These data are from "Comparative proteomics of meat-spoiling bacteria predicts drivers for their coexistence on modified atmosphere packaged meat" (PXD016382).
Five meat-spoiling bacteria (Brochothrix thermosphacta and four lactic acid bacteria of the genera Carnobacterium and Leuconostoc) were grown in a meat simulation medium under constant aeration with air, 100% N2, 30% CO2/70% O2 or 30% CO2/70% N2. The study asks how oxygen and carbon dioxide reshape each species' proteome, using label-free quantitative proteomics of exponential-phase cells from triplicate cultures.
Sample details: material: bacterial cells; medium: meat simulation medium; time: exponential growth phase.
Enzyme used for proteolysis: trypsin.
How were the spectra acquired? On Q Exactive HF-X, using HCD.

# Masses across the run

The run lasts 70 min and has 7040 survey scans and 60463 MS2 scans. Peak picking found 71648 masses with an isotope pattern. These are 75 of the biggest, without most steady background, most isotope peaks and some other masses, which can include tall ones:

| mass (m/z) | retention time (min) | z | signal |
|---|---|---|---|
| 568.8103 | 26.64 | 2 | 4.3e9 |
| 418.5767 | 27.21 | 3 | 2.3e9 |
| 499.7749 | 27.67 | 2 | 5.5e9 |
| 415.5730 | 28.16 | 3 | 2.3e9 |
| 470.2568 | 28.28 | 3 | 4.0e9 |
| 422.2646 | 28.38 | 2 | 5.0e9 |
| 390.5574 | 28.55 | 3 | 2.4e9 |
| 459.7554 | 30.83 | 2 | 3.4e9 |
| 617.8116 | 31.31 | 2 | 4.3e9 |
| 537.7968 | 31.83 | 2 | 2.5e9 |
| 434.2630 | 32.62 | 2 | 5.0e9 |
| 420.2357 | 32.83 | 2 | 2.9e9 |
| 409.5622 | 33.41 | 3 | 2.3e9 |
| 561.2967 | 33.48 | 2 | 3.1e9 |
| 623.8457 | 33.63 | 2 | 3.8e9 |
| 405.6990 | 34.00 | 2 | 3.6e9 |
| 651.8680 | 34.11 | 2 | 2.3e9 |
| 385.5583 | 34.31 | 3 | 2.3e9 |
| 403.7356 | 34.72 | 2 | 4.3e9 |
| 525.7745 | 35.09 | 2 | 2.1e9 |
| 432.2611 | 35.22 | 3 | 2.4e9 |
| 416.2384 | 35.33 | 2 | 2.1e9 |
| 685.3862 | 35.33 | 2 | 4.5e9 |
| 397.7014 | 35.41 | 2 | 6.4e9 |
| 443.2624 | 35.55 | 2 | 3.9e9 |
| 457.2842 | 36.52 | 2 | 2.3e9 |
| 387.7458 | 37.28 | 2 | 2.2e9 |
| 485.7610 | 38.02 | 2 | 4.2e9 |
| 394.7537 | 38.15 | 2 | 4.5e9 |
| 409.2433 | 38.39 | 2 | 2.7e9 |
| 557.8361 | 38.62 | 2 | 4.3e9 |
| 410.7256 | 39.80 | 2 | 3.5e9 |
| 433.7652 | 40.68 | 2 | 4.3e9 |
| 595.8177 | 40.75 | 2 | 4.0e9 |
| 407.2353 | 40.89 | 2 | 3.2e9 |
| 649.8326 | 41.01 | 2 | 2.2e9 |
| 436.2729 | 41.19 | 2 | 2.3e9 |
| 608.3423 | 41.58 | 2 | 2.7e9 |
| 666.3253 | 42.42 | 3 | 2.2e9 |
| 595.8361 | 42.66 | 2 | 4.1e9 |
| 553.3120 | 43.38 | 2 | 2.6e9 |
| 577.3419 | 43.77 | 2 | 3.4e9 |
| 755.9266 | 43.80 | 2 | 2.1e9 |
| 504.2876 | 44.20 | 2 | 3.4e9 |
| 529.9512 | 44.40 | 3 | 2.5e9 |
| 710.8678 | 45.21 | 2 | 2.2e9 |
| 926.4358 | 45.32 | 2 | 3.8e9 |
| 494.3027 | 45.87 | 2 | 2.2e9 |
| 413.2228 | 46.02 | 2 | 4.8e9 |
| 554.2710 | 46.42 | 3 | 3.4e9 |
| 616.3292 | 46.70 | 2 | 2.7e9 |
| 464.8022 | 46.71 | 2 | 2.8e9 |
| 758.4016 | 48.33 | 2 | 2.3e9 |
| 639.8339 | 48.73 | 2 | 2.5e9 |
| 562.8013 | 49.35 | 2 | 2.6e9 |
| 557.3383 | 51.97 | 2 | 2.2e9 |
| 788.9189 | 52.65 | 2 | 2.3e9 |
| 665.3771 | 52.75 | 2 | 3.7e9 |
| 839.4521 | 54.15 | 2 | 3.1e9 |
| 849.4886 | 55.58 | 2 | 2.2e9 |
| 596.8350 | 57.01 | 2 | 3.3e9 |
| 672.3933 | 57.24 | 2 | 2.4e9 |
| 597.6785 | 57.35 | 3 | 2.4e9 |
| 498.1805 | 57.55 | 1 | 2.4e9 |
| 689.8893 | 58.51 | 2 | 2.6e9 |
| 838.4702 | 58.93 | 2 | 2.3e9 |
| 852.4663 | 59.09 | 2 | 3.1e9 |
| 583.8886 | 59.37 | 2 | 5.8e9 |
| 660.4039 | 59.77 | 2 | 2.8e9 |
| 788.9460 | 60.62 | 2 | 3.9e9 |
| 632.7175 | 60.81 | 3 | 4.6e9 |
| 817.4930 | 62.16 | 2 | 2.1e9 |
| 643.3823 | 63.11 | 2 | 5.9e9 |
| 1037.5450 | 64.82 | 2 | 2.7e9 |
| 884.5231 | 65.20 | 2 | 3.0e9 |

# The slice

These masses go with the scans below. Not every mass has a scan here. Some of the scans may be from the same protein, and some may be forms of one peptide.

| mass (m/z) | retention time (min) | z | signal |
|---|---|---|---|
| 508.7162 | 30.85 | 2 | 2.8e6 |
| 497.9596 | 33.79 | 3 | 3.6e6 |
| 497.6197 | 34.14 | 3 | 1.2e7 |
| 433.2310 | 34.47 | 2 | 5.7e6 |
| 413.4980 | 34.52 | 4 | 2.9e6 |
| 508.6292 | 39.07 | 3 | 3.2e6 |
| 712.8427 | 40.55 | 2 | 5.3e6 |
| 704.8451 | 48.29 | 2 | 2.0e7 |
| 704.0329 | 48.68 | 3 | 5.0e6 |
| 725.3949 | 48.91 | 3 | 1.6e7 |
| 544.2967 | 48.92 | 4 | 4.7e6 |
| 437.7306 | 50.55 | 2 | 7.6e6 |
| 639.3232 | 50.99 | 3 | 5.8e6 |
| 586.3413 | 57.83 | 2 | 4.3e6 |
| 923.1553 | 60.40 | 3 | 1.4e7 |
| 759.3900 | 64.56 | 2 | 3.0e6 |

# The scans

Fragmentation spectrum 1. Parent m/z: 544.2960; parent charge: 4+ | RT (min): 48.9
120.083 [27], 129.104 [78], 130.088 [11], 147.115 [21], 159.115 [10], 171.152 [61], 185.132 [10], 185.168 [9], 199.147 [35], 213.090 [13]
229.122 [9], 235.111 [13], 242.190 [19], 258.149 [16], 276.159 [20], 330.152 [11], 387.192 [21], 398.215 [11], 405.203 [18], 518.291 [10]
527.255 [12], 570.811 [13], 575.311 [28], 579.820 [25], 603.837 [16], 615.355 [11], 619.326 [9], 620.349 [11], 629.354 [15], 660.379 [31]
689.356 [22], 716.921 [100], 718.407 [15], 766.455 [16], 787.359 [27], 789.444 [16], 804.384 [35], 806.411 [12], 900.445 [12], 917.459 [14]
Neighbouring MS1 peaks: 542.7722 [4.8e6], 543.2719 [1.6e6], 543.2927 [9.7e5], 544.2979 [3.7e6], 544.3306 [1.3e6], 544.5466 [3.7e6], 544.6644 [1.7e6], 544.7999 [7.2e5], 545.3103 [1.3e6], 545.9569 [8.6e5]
Peak annotations: 147.115 y1 | 276.159 y2 | 405.203 y3 | 518.291 y4 | 575.311 y5 | 689.356 y6 | 804.384 y7 | 242.190 b2 | 579.820 b11^2+ | 629.354 b12^2+ | 129.104 y1-H2O | 130.088 y1-NH3 | 258.149 y2-H2O | 387.192 y3-H2O | 787.359 y7-NH3 | 900.445 y8-NH3 | 570.811 b11-H2O^2+ | 620.349 b12-H2O^2+ | 213.090 int(PD) | 229.122 int(LD) | 235.111 int(FS) | 120.083 imm. F
Peptide: LKVGDKAPDFSVLDNGLEEK
Match confidence: 99%
Not ruled out: none found

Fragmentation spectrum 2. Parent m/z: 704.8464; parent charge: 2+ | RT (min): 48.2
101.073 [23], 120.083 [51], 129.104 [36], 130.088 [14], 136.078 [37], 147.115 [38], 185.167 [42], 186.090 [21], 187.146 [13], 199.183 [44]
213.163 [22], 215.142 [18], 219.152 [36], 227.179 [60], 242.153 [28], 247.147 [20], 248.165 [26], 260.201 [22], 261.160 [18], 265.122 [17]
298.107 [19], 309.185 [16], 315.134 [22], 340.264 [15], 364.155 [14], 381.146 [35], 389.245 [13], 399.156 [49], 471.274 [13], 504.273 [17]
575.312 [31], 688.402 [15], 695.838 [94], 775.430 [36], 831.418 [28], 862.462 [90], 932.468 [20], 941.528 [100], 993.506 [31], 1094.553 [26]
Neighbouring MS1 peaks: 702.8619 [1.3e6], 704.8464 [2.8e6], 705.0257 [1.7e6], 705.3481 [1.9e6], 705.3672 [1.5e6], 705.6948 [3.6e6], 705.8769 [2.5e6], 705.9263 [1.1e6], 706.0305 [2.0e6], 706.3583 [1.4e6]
Peak annotations: 147.115 y1 | 260.201 y2 | 389.245 y3 | 504.273 y4 | 575.312 y5 | 688.402 y6 | 775.430 y7 | 862.462 y8 | 993.506 y9 | 1094.553 y10 | 186.090 b2 | 315.134 b3 | 129.104 y1-H2O | 130.088 y1-NH3 | 298.107 b3-NH3 | 399.156 b4-NH3 | 101.073 a1 | 695.838 parent-H2O^2+
Peptide: QGETMSSLADELK
Match confidence: 99%
Not ruled out: none found

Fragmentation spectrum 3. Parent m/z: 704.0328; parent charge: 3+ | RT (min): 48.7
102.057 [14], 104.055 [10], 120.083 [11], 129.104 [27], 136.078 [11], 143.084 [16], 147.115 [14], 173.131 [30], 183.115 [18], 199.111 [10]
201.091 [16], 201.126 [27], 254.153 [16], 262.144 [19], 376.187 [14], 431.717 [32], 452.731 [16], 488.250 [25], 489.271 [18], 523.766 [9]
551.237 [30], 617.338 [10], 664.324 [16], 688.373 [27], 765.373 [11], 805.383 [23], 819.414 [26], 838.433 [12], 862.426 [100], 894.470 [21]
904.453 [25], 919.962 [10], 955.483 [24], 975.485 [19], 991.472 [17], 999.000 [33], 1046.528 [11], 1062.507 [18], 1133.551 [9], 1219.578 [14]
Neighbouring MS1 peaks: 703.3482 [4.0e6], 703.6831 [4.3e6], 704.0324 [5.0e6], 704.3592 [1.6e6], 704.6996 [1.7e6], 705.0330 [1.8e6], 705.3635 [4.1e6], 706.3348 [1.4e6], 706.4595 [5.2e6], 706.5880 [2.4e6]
Peak annotations: 147.115 y1 | 262.144 y2 | 376.187 y3 | 489.271 y4 | 617.338 y5 | 688.373 y6 | 819.414 y7 | 1219.578 y11 | 838.433 y15^2+ | 919.962 y16^2+ | 955.483 y17^2+ | 999.000 y18^2+ | 201.126 b2 | 129.104 y1-H2O | 183.115 b2-H2O | 254.153 b3-H2O | 173.131 a2 | 104.055 imm. M | 136.078 imm. Y
Peptide: ISAYTNLKDADVMAQLNDK
Match confidence: 99%
Not ruled out: none found
Likely interfering peptide: DDKFELGVAAAEPTISSDDK [z=3] - 551.237 y5 | 664.324 y6 | 765.373 y7 | 805.383 b7 | 862.426 y8 | 904.453 b8 | 975.485 b9 | 991.472 y9 | 1046.528 b10 | 1062.507 y10 | 1133.551 y11

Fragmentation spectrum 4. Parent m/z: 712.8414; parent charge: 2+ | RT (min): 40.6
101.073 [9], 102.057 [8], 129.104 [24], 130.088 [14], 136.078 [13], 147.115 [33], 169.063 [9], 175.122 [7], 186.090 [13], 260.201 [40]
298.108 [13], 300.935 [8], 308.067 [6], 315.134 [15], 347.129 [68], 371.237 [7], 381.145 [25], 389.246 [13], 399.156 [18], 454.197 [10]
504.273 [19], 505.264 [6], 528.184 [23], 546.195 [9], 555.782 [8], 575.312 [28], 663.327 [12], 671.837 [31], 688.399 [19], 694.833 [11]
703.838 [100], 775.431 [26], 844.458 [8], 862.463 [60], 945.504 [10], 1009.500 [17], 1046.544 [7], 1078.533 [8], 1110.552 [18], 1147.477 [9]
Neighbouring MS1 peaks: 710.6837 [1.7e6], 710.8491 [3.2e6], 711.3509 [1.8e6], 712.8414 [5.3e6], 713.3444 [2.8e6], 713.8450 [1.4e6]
Against scan 2, this peptide measures about 15.99 Da heavier. Recurring here: scan 2's y1, y2, y3, y4, y5, y6, y7 and y8. Moved by the same mass: scan 2's y9 to 1009.500, y10 to 1110.552.
Peak annotations: 147.115 y1 | 260.201 y2 | 389.246 y3 | 504.273 y4 | 575.312 y5 | 688.399 y6 | 775.431 y7 | 862.463 y8 | 1009.500 y9 | 1110.552 y10 | 555.782 y10^2+ | 186.090 b2 | 315.134 b3 | 129.104 y1-H2O | 130.088 y1-NH3 | 371.237 y3-H2O | 844.458 y8-H2O | 945.504 y9-CH4SO | 169.063 b2-NH3 | 298.108 b3-NH3 | 399.156 b4-NH3 | 546.195 b5-NH3 | 1147.477 b11-H2O | 101.073 a1 | 703.838 parent-H2O^2+ | 102.057 imm. E
Peptide: QGETM[+15.9949]SSLADELK
Match confidence: 99%
Not ruled out: none found

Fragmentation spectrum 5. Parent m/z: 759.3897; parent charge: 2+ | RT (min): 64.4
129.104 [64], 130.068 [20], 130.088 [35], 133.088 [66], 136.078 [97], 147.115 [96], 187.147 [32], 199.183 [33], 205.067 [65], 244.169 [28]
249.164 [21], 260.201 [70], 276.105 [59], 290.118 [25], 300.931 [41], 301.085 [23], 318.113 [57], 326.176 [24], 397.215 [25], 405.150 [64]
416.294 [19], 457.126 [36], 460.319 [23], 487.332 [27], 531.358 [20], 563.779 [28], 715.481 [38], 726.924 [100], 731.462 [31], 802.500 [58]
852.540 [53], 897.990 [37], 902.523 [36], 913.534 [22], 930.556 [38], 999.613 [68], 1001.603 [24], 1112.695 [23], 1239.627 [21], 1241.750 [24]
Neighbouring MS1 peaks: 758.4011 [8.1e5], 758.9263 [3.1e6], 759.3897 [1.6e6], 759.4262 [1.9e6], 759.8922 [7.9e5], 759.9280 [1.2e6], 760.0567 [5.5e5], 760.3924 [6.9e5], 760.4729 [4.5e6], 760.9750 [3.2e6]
Peak annotations: 147.115 y1 | 416.294 y4 | 487.332 y5 | 731.462 y7 | 802.500 y8 | 930.556 y9 | 129.104 y1-H2O | 130.088 y1-NH3 | 913.534 y9-NH3 | 457.126 b4-H2O
Peptide: EDDDLQAMIAGLVK
Match confidence: 90%
Not ruled out: none found
Likely interfering peptide: M[+15.9949]GAEIFHALASILK [z=2] - 205.067 b2 | 260.201 y2 | 276.105 b3 | 405.150 b4 | 460.319 y4 | 531.358 y5 | 715.481 y7 | 852.540 y8 | 999.613 y9 | 1112.695 y10 | 1241.750 y11

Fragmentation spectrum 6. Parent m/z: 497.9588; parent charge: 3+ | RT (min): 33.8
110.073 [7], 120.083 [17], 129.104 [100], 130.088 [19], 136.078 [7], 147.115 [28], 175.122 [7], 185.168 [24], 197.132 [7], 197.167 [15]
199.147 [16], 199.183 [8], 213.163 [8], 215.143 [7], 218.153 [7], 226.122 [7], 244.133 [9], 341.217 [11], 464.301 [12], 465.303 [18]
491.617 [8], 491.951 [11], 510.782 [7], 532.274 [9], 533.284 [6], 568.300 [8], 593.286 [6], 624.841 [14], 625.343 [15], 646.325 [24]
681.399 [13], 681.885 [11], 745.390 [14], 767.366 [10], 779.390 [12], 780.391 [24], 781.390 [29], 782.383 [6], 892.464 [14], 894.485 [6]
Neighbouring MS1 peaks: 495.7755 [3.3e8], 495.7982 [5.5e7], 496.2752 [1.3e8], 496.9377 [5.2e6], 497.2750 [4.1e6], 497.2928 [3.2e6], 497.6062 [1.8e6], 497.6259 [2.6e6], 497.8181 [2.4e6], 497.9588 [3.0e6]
Peak annotations: 147.115 y1 | 218.153 y2 | 532.274 y5 | 646.325 y6 | 745.390 y7 | 892.464 y8 | 510.782 y9^2+ | 568.300 y10^2+ | 624.841 y11^2+ | 129.104 y1-H2O | 130.088 y1-NH3 | 491.617 parent-NH3^3+ | 120.083 imm. F | 491.951 parent-NH3^3+ isotope | 625.343 y11^2+ isotope
Peptide: KIIDKFVNGEQAK as its M+2 isotope
Match confidence: 99%
Not ruled out: none found

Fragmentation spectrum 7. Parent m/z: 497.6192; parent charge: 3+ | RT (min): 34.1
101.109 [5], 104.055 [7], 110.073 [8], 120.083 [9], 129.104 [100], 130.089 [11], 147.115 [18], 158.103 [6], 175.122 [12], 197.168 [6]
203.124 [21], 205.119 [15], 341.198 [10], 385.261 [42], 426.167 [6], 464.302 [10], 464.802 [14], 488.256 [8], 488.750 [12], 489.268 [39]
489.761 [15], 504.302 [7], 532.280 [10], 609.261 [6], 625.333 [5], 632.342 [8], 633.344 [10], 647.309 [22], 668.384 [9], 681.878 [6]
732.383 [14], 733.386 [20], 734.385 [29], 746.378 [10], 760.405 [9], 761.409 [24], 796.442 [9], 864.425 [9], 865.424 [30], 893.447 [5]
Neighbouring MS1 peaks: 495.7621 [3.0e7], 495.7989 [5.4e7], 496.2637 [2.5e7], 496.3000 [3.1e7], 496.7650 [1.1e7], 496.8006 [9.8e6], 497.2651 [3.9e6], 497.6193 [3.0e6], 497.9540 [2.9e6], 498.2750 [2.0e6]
Peak annotations: 147.115 y1 | 532.280 y5 | 647.309 y6 | 746.378 y7 | 893.447 y8 | 625.333 y11^2+ | 681.878 y12^2+ | 129.104 y1-H2O | 130.089 y1-NH3 | 101.109 a1 | 120.083 imm. F
Peptide: KIIDKFVN[+0.9840]GEQAK
Match confidence: 99%
Not ruled out: none found

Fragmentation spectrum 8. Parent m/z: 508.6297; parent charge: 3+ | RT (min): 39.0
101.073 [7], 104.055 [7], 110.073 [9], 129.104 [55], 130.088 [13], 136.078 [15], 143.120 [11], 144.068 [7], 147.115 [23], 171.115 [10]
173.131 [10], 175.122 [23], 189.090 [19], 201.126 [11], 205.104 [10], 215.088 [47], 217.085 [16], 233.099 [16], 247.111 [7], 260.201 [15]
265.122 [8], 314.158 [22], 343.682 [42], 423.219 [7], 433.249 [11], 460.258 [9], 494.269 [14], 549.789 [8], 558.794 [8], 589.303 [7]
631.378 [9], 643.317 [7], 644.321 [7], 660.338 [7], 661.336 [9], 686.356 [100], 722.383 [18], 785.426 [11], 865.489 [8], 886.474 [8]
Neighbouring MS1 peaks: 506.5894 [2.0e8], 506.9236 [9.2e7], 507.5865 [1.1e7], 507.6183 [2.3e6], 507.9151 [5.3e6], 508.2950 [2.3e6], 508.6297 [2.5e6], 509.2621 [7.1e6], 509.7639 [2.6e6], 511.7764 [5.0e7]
Peak annotations: 147.115 y1 | 260.201 y2 | 631.378 y5 | 865.489 y7 | 433.249 y7^2+ | 217.085 b2 | 129.104 y1-H2O | 130.088 y1-NH3 | 189.090 a2 | 110.073 imm. H
Peptide: TDKVITPHLEEIK as its M+1 isotope
Match confidence: 90%
Not ruled out: none found

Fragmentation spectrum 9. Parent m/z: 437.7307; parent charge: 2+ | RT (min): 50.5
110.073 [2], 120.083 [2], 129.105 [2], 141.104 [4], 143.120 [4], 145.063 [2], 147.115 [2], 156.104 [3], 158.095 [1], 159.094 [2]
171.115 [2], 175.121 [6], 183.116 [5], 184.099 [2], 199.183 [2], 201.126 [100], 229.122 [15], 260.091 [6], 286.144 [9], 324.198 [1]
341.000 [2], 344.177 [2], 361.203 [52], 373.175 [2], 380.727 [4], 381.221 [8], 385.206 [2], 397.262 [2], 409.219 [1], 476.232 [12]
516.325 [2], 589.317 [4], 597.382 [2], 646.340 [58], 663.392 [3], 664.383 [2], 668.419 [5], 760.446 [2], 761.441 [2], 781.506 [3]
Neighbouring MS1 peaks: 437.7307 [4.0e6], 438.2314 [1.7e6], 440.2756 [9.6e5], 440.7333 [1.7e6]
Peak annotations: 175.121 y1 | 361.203 y2 | 476.232 y3 | 589.317 y4 | 646.340 y5 | 229.122 b2 | 286.144 b3 | 158.095 y1-NH3 | 344.177 y2-NH3 | 381.221 b4-H2O | 201.126 a2 | 143.120 int(LG-CO) | 171.115 int(LG) | 159.094 imm. W
Peptide: DLGIDWR
Match confidence: 99%
Not ruled out: none found

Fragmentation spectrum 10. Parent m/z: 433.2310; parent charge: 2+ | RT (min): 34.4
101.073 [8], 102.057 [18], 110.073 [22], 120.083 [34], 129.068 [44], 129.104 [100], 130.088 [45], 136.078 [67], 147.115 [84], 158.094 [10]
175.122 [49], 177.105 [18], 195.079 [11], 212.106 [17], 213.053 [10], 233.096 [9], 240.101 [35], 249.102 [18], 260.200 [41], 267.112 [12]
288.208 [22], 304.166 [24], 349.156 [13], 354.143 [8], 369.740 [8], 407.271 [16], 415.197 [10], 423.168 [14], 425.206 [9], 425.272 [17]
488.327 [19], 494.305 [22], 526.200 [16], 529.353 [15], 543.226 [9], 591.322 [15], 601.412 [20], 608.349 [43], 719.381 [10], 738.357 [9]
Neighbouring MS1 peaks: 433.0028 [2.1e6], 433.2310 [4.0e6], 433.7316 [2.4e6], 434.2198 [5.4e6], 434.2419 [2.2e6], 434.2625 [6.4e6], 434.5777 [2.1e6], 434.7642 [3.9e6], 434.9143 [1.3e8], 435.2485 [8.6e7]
Peak annotations: 147.115 y1 | 260.200 y2 | 407.271 y3 | 494.305 y4 | 608.349 y5 | 129.104 y1-H2O | 130.088 y1-NH3 | 591.322 y5-NH3 | 719.381 y6-NH3 | 240.101 b2-H2O | 354.143 b3-H2O | 102.057 a1 | 349.156 int(NSF) | 101.073 imm. Q | 120.083 imm. F
Peptide: EQNSFLK
Match confidence: 95%
Not ruled out: none found

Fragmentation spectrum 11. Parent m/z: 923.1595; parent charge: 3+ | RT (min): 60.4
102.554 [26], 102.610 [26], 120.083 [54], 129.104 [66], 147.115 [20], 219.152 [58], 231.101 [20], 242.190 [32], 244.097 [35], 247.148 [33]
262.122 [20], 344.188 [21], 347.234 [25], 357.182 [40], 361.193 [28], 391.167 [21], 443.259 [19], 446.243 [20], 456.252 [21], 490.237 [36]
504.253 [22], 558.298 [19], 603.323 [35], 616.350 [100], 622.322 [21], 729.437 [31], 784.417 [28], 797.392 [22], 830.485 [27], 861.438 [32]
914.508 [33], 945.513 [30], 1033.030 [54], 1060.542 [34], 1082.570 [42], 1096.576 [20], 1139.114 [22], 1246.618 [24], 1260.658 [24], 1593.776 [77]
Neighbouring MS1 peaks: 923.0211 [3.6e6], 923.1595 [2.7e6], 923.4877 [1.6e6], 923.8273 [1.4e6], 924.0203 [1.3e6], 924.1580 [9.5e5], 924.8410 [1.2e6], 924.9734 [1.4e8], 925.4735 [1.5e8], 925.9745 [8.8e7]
Peak annotations: 446.243 y4 | 616.350 y6 | 729.437 y7 | 830.485 y8 | 945.513 y9 | 1060.542 y10 | 1246.618 y11 | 1593.776 y14 | 797.392 y14^2+ | 861.438 y15^2+ | 1033.030 y18^2+ | 1082.570 y19^2+ | 1139.114 y20^2+ | 1260.658 y22^2+ | 247.148 b2 | 361.193 b3 | 490.237 b4 | 603.323 b5 | 219.152 a2 | 231.101 int(TE) | 242.190 int(LK) | 244.097 int(NE) | 262.122 int(FN) | 344.188 int(TEL) | 357.182 int(NEL) | 391.167 int(FNE) | 443.259 int(ELVT) | 456.252 int(NELV) | 504.253 int(FNEL) | 120.083 imm. F
Peptide: VFNELVTELKPSYWDDTIGLEAAR as its M+1 isotope
Match confidence: 90%
Not ruled out: none found

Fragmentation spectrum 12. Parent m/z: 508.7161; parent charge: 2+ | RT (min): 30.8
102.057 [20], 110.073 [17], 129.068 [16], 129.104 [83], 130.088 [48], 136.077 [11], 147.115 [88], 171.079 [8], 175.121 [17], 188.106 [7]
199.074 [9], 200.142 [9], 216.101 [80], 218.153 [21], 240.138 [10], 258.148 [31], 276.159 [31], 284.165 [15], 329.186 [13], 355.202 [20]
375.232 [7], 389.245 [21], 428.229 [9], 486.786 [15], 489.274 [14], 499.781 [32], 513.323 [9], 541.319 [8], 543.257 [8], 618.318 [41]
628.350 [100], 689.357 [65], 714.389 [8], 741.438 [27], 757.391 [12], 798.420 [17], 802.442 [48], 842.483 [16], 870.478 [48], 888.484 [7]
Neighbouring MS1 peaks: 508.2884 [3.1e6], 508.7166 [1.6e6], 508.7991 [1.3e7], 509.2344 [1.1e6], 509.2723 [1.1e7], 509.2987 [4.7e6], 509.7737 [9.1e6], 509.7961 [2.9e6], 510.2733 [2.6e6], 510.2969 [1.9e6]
Peak annotations: none
Peptide: not identified

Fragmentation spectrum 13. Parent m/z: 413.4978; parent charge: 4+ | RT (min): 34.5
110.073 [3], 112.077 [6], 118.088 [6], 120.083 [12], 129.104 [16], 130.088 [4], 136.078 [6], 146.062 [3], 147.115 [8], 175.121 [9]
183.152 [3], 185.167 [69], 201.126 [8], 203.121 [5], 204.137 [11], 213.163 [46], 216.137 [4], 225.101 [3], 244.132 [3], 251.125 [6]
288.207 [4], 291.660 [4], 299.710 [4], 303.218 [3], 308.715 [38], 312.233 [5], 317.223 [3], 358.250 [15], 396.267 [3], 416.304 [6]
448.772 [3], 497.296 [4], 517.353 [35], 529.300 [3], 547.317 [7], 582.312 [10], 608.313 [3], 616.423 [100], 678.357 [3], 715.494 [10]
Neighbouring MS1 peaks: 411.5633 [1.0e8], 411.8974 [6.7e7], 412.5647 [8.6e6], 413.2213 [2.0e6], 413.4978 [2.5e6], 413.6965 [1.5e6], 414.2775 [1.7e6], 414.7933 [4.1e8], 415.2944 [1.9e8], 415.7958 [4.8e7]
Peak annotations: 147.115 y1 | 448.772 y7^2+ | 497.296 y8^2+ | 130.088 y1-NH3 | 110.073 imm. H
Peptide: TDKVITPHLEEIKK
Match confidence: 60%
Not ruled out: none found

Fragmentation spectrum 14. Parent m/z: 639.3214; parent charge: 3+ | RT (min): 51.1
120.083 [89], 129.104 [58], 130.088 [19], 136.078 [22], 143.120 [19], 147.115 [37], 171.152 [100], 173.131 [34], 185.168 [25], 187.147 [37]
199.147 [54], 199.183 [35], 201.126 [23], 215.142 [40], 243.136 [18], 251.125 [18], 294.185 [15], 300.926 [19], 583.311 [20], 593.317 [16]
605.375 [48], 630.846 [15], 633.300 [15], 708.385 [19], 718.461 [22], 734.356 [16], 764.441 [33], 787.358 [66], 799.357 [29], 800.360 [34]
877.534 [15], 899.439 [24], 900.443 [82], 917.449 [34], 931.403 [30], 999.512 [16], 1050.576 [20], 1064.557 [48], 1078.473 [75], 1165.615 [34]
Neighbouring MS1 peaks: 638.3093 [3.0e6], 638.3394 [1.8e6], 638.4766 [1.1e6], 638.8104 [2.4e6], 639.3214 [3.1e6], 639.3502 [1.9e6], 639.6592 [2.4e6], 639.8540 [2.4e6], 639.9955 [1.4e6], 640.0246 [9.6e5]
Peak annotations: 147.115 y1 | 787.358 y7 | 900.443 y8 | 999.512 y9 | 917.449 b9 | 130.088 y1-NH3 | 899.439 b9-H2O | 129.104 a2 | 120.083 imm. F
Peptide: VGDKAPDFSVLDN[-17.0265]GLEEK
Match confidence: 35%
Not ruled out: none found

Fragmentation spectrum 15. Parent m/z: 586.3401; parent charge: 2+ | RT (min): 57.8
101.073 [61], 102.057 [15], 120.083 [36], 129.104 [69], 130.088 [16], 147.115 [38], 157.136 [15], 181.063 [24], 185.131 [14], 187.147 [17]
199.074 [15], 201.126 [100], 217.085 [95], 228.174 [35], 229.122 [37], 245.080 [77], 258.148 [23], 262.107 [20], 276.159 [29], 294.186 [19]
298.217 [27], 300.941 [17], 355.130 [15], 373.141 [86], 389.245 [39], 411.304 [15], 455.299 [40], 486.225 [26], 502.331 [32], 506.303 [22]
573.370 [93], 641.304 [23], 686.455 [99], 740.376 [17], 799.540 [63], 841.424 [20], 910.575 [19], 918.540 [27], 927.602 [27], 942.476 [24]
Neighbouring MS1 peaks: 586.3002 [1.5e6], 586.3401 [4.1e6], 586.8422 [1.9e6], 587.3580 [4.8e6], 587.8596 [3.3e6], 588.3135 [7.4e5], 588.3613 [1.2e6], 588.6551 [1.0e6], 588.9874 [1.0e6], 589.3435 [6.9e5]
Peak annotations: 147.115 y1 | 276.159 y2 | 389.245 y3 | 502.331 y4 | 573.370 y5 | 686.455 y6 | 799.540 y7 | 927.602 y8 | 245.080 b2 | 373.141 b3 | 486.225 b4 | 129.104 y1-H2O | 130.088 y1-NH3 | 258.148 y2-H2O | 910.575 y8-NH3 | 455.299 y8-H2O^2+ | 355.130 b3-H2O | 217.085 a2 | 157.136 int(IA-CO) | 185.131 int(IA) | 298.217 int(LIA) | 411.304 int(LIAL) | 101.073 imm. Q | 102.057 imm. E
Peptide: DEQLIALLEK
Match confidence: 99%
Not ruled out: none found
Likely interfering peptide: DLTTVMSEFK [z=2] - 229.122 b2 | 294.186 y2 | 641.304 y5 | 740.376 y6 | 841.424 y7 | 942.476 y8

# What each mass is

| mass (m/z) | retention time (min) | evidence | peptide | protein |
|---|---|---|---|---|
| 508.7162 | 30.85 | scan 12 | unknown | - |
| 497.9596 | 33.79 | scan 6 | KIIDKFVNGEQAK as its M+2 isotope | mltG |
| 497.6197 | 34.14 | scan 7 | KIIDKFVN[+0.9840]GEQAK | mltG |
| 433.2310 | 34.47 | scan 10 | EQNSFLK | DUF2179 domain-containing protein (A0A2X0QMN4) |
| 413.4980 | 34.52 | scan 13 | TDKVITPHLEEIKK (uncertain) | mltG, if the peptide is right |
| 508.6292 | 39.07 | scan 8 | TDKVITPHLEEIK as its M+1 isotope | mltG |
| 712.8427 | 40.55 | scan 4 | QGETM[+15.9949]SSLADELK | mltG |
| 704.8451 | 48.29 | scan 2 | QGETMSSLADELK | mltG |
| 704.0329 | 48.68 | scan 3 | ISAYTNLKDADVMAQLNDK | mltG |
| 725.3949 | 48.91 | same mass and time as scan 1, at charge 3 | LKVGDKAPDFSVLDNGLEEK | tpx |
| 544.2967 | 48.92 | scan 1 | LKVGDKAPDFSVLDNGLEEK | tpx |
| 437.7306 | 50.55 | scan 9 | DLGIDWR | Deoxyribodipyrimidine photo-lyase (A0A1D2L5Q7) |
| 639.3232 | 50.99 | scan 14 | VGDKAPDFSVLDN[-17.0265]GLEEK (only a guess) | tpx, if the peptide is right |
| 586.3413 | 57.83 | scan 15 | DEQLIALLEK | Deoxyribodipyrimidine photo-lyase (A0A1D2L5Q7) |
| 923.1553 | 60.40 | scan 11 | VFNELVTELKPSYWDDTIGLEAAR as its M+1 isotope | Deoxyribodipyrimidine photo-lyase (A0A1D2L5Q7) |
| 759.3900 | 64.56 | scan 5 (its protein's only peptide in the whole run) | EDDDLQAMIAGLVK | Metal-independent alpha-mannosidase (A0A2X0QHU9) (rests on one peptide) |

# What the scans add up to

- Scans 2, 3, 4, 6, 7 and 8: 4 peptides of Endolytic murein transglycosylase (mltG, A0A1D2LB22). These scans cover residues 54-66, 104-116, 135-153 and 210-222 of its 356 residues. Scan 13 may belong here too.
- Scans 9, 11 and 15: 3 peptides of Deoxyribodipyrimidine photo-lyase (CNY62_02955, A0A1D2L5Q7). These scans cover residues 108-117, 186-209 and 349-355 of its 460 residues.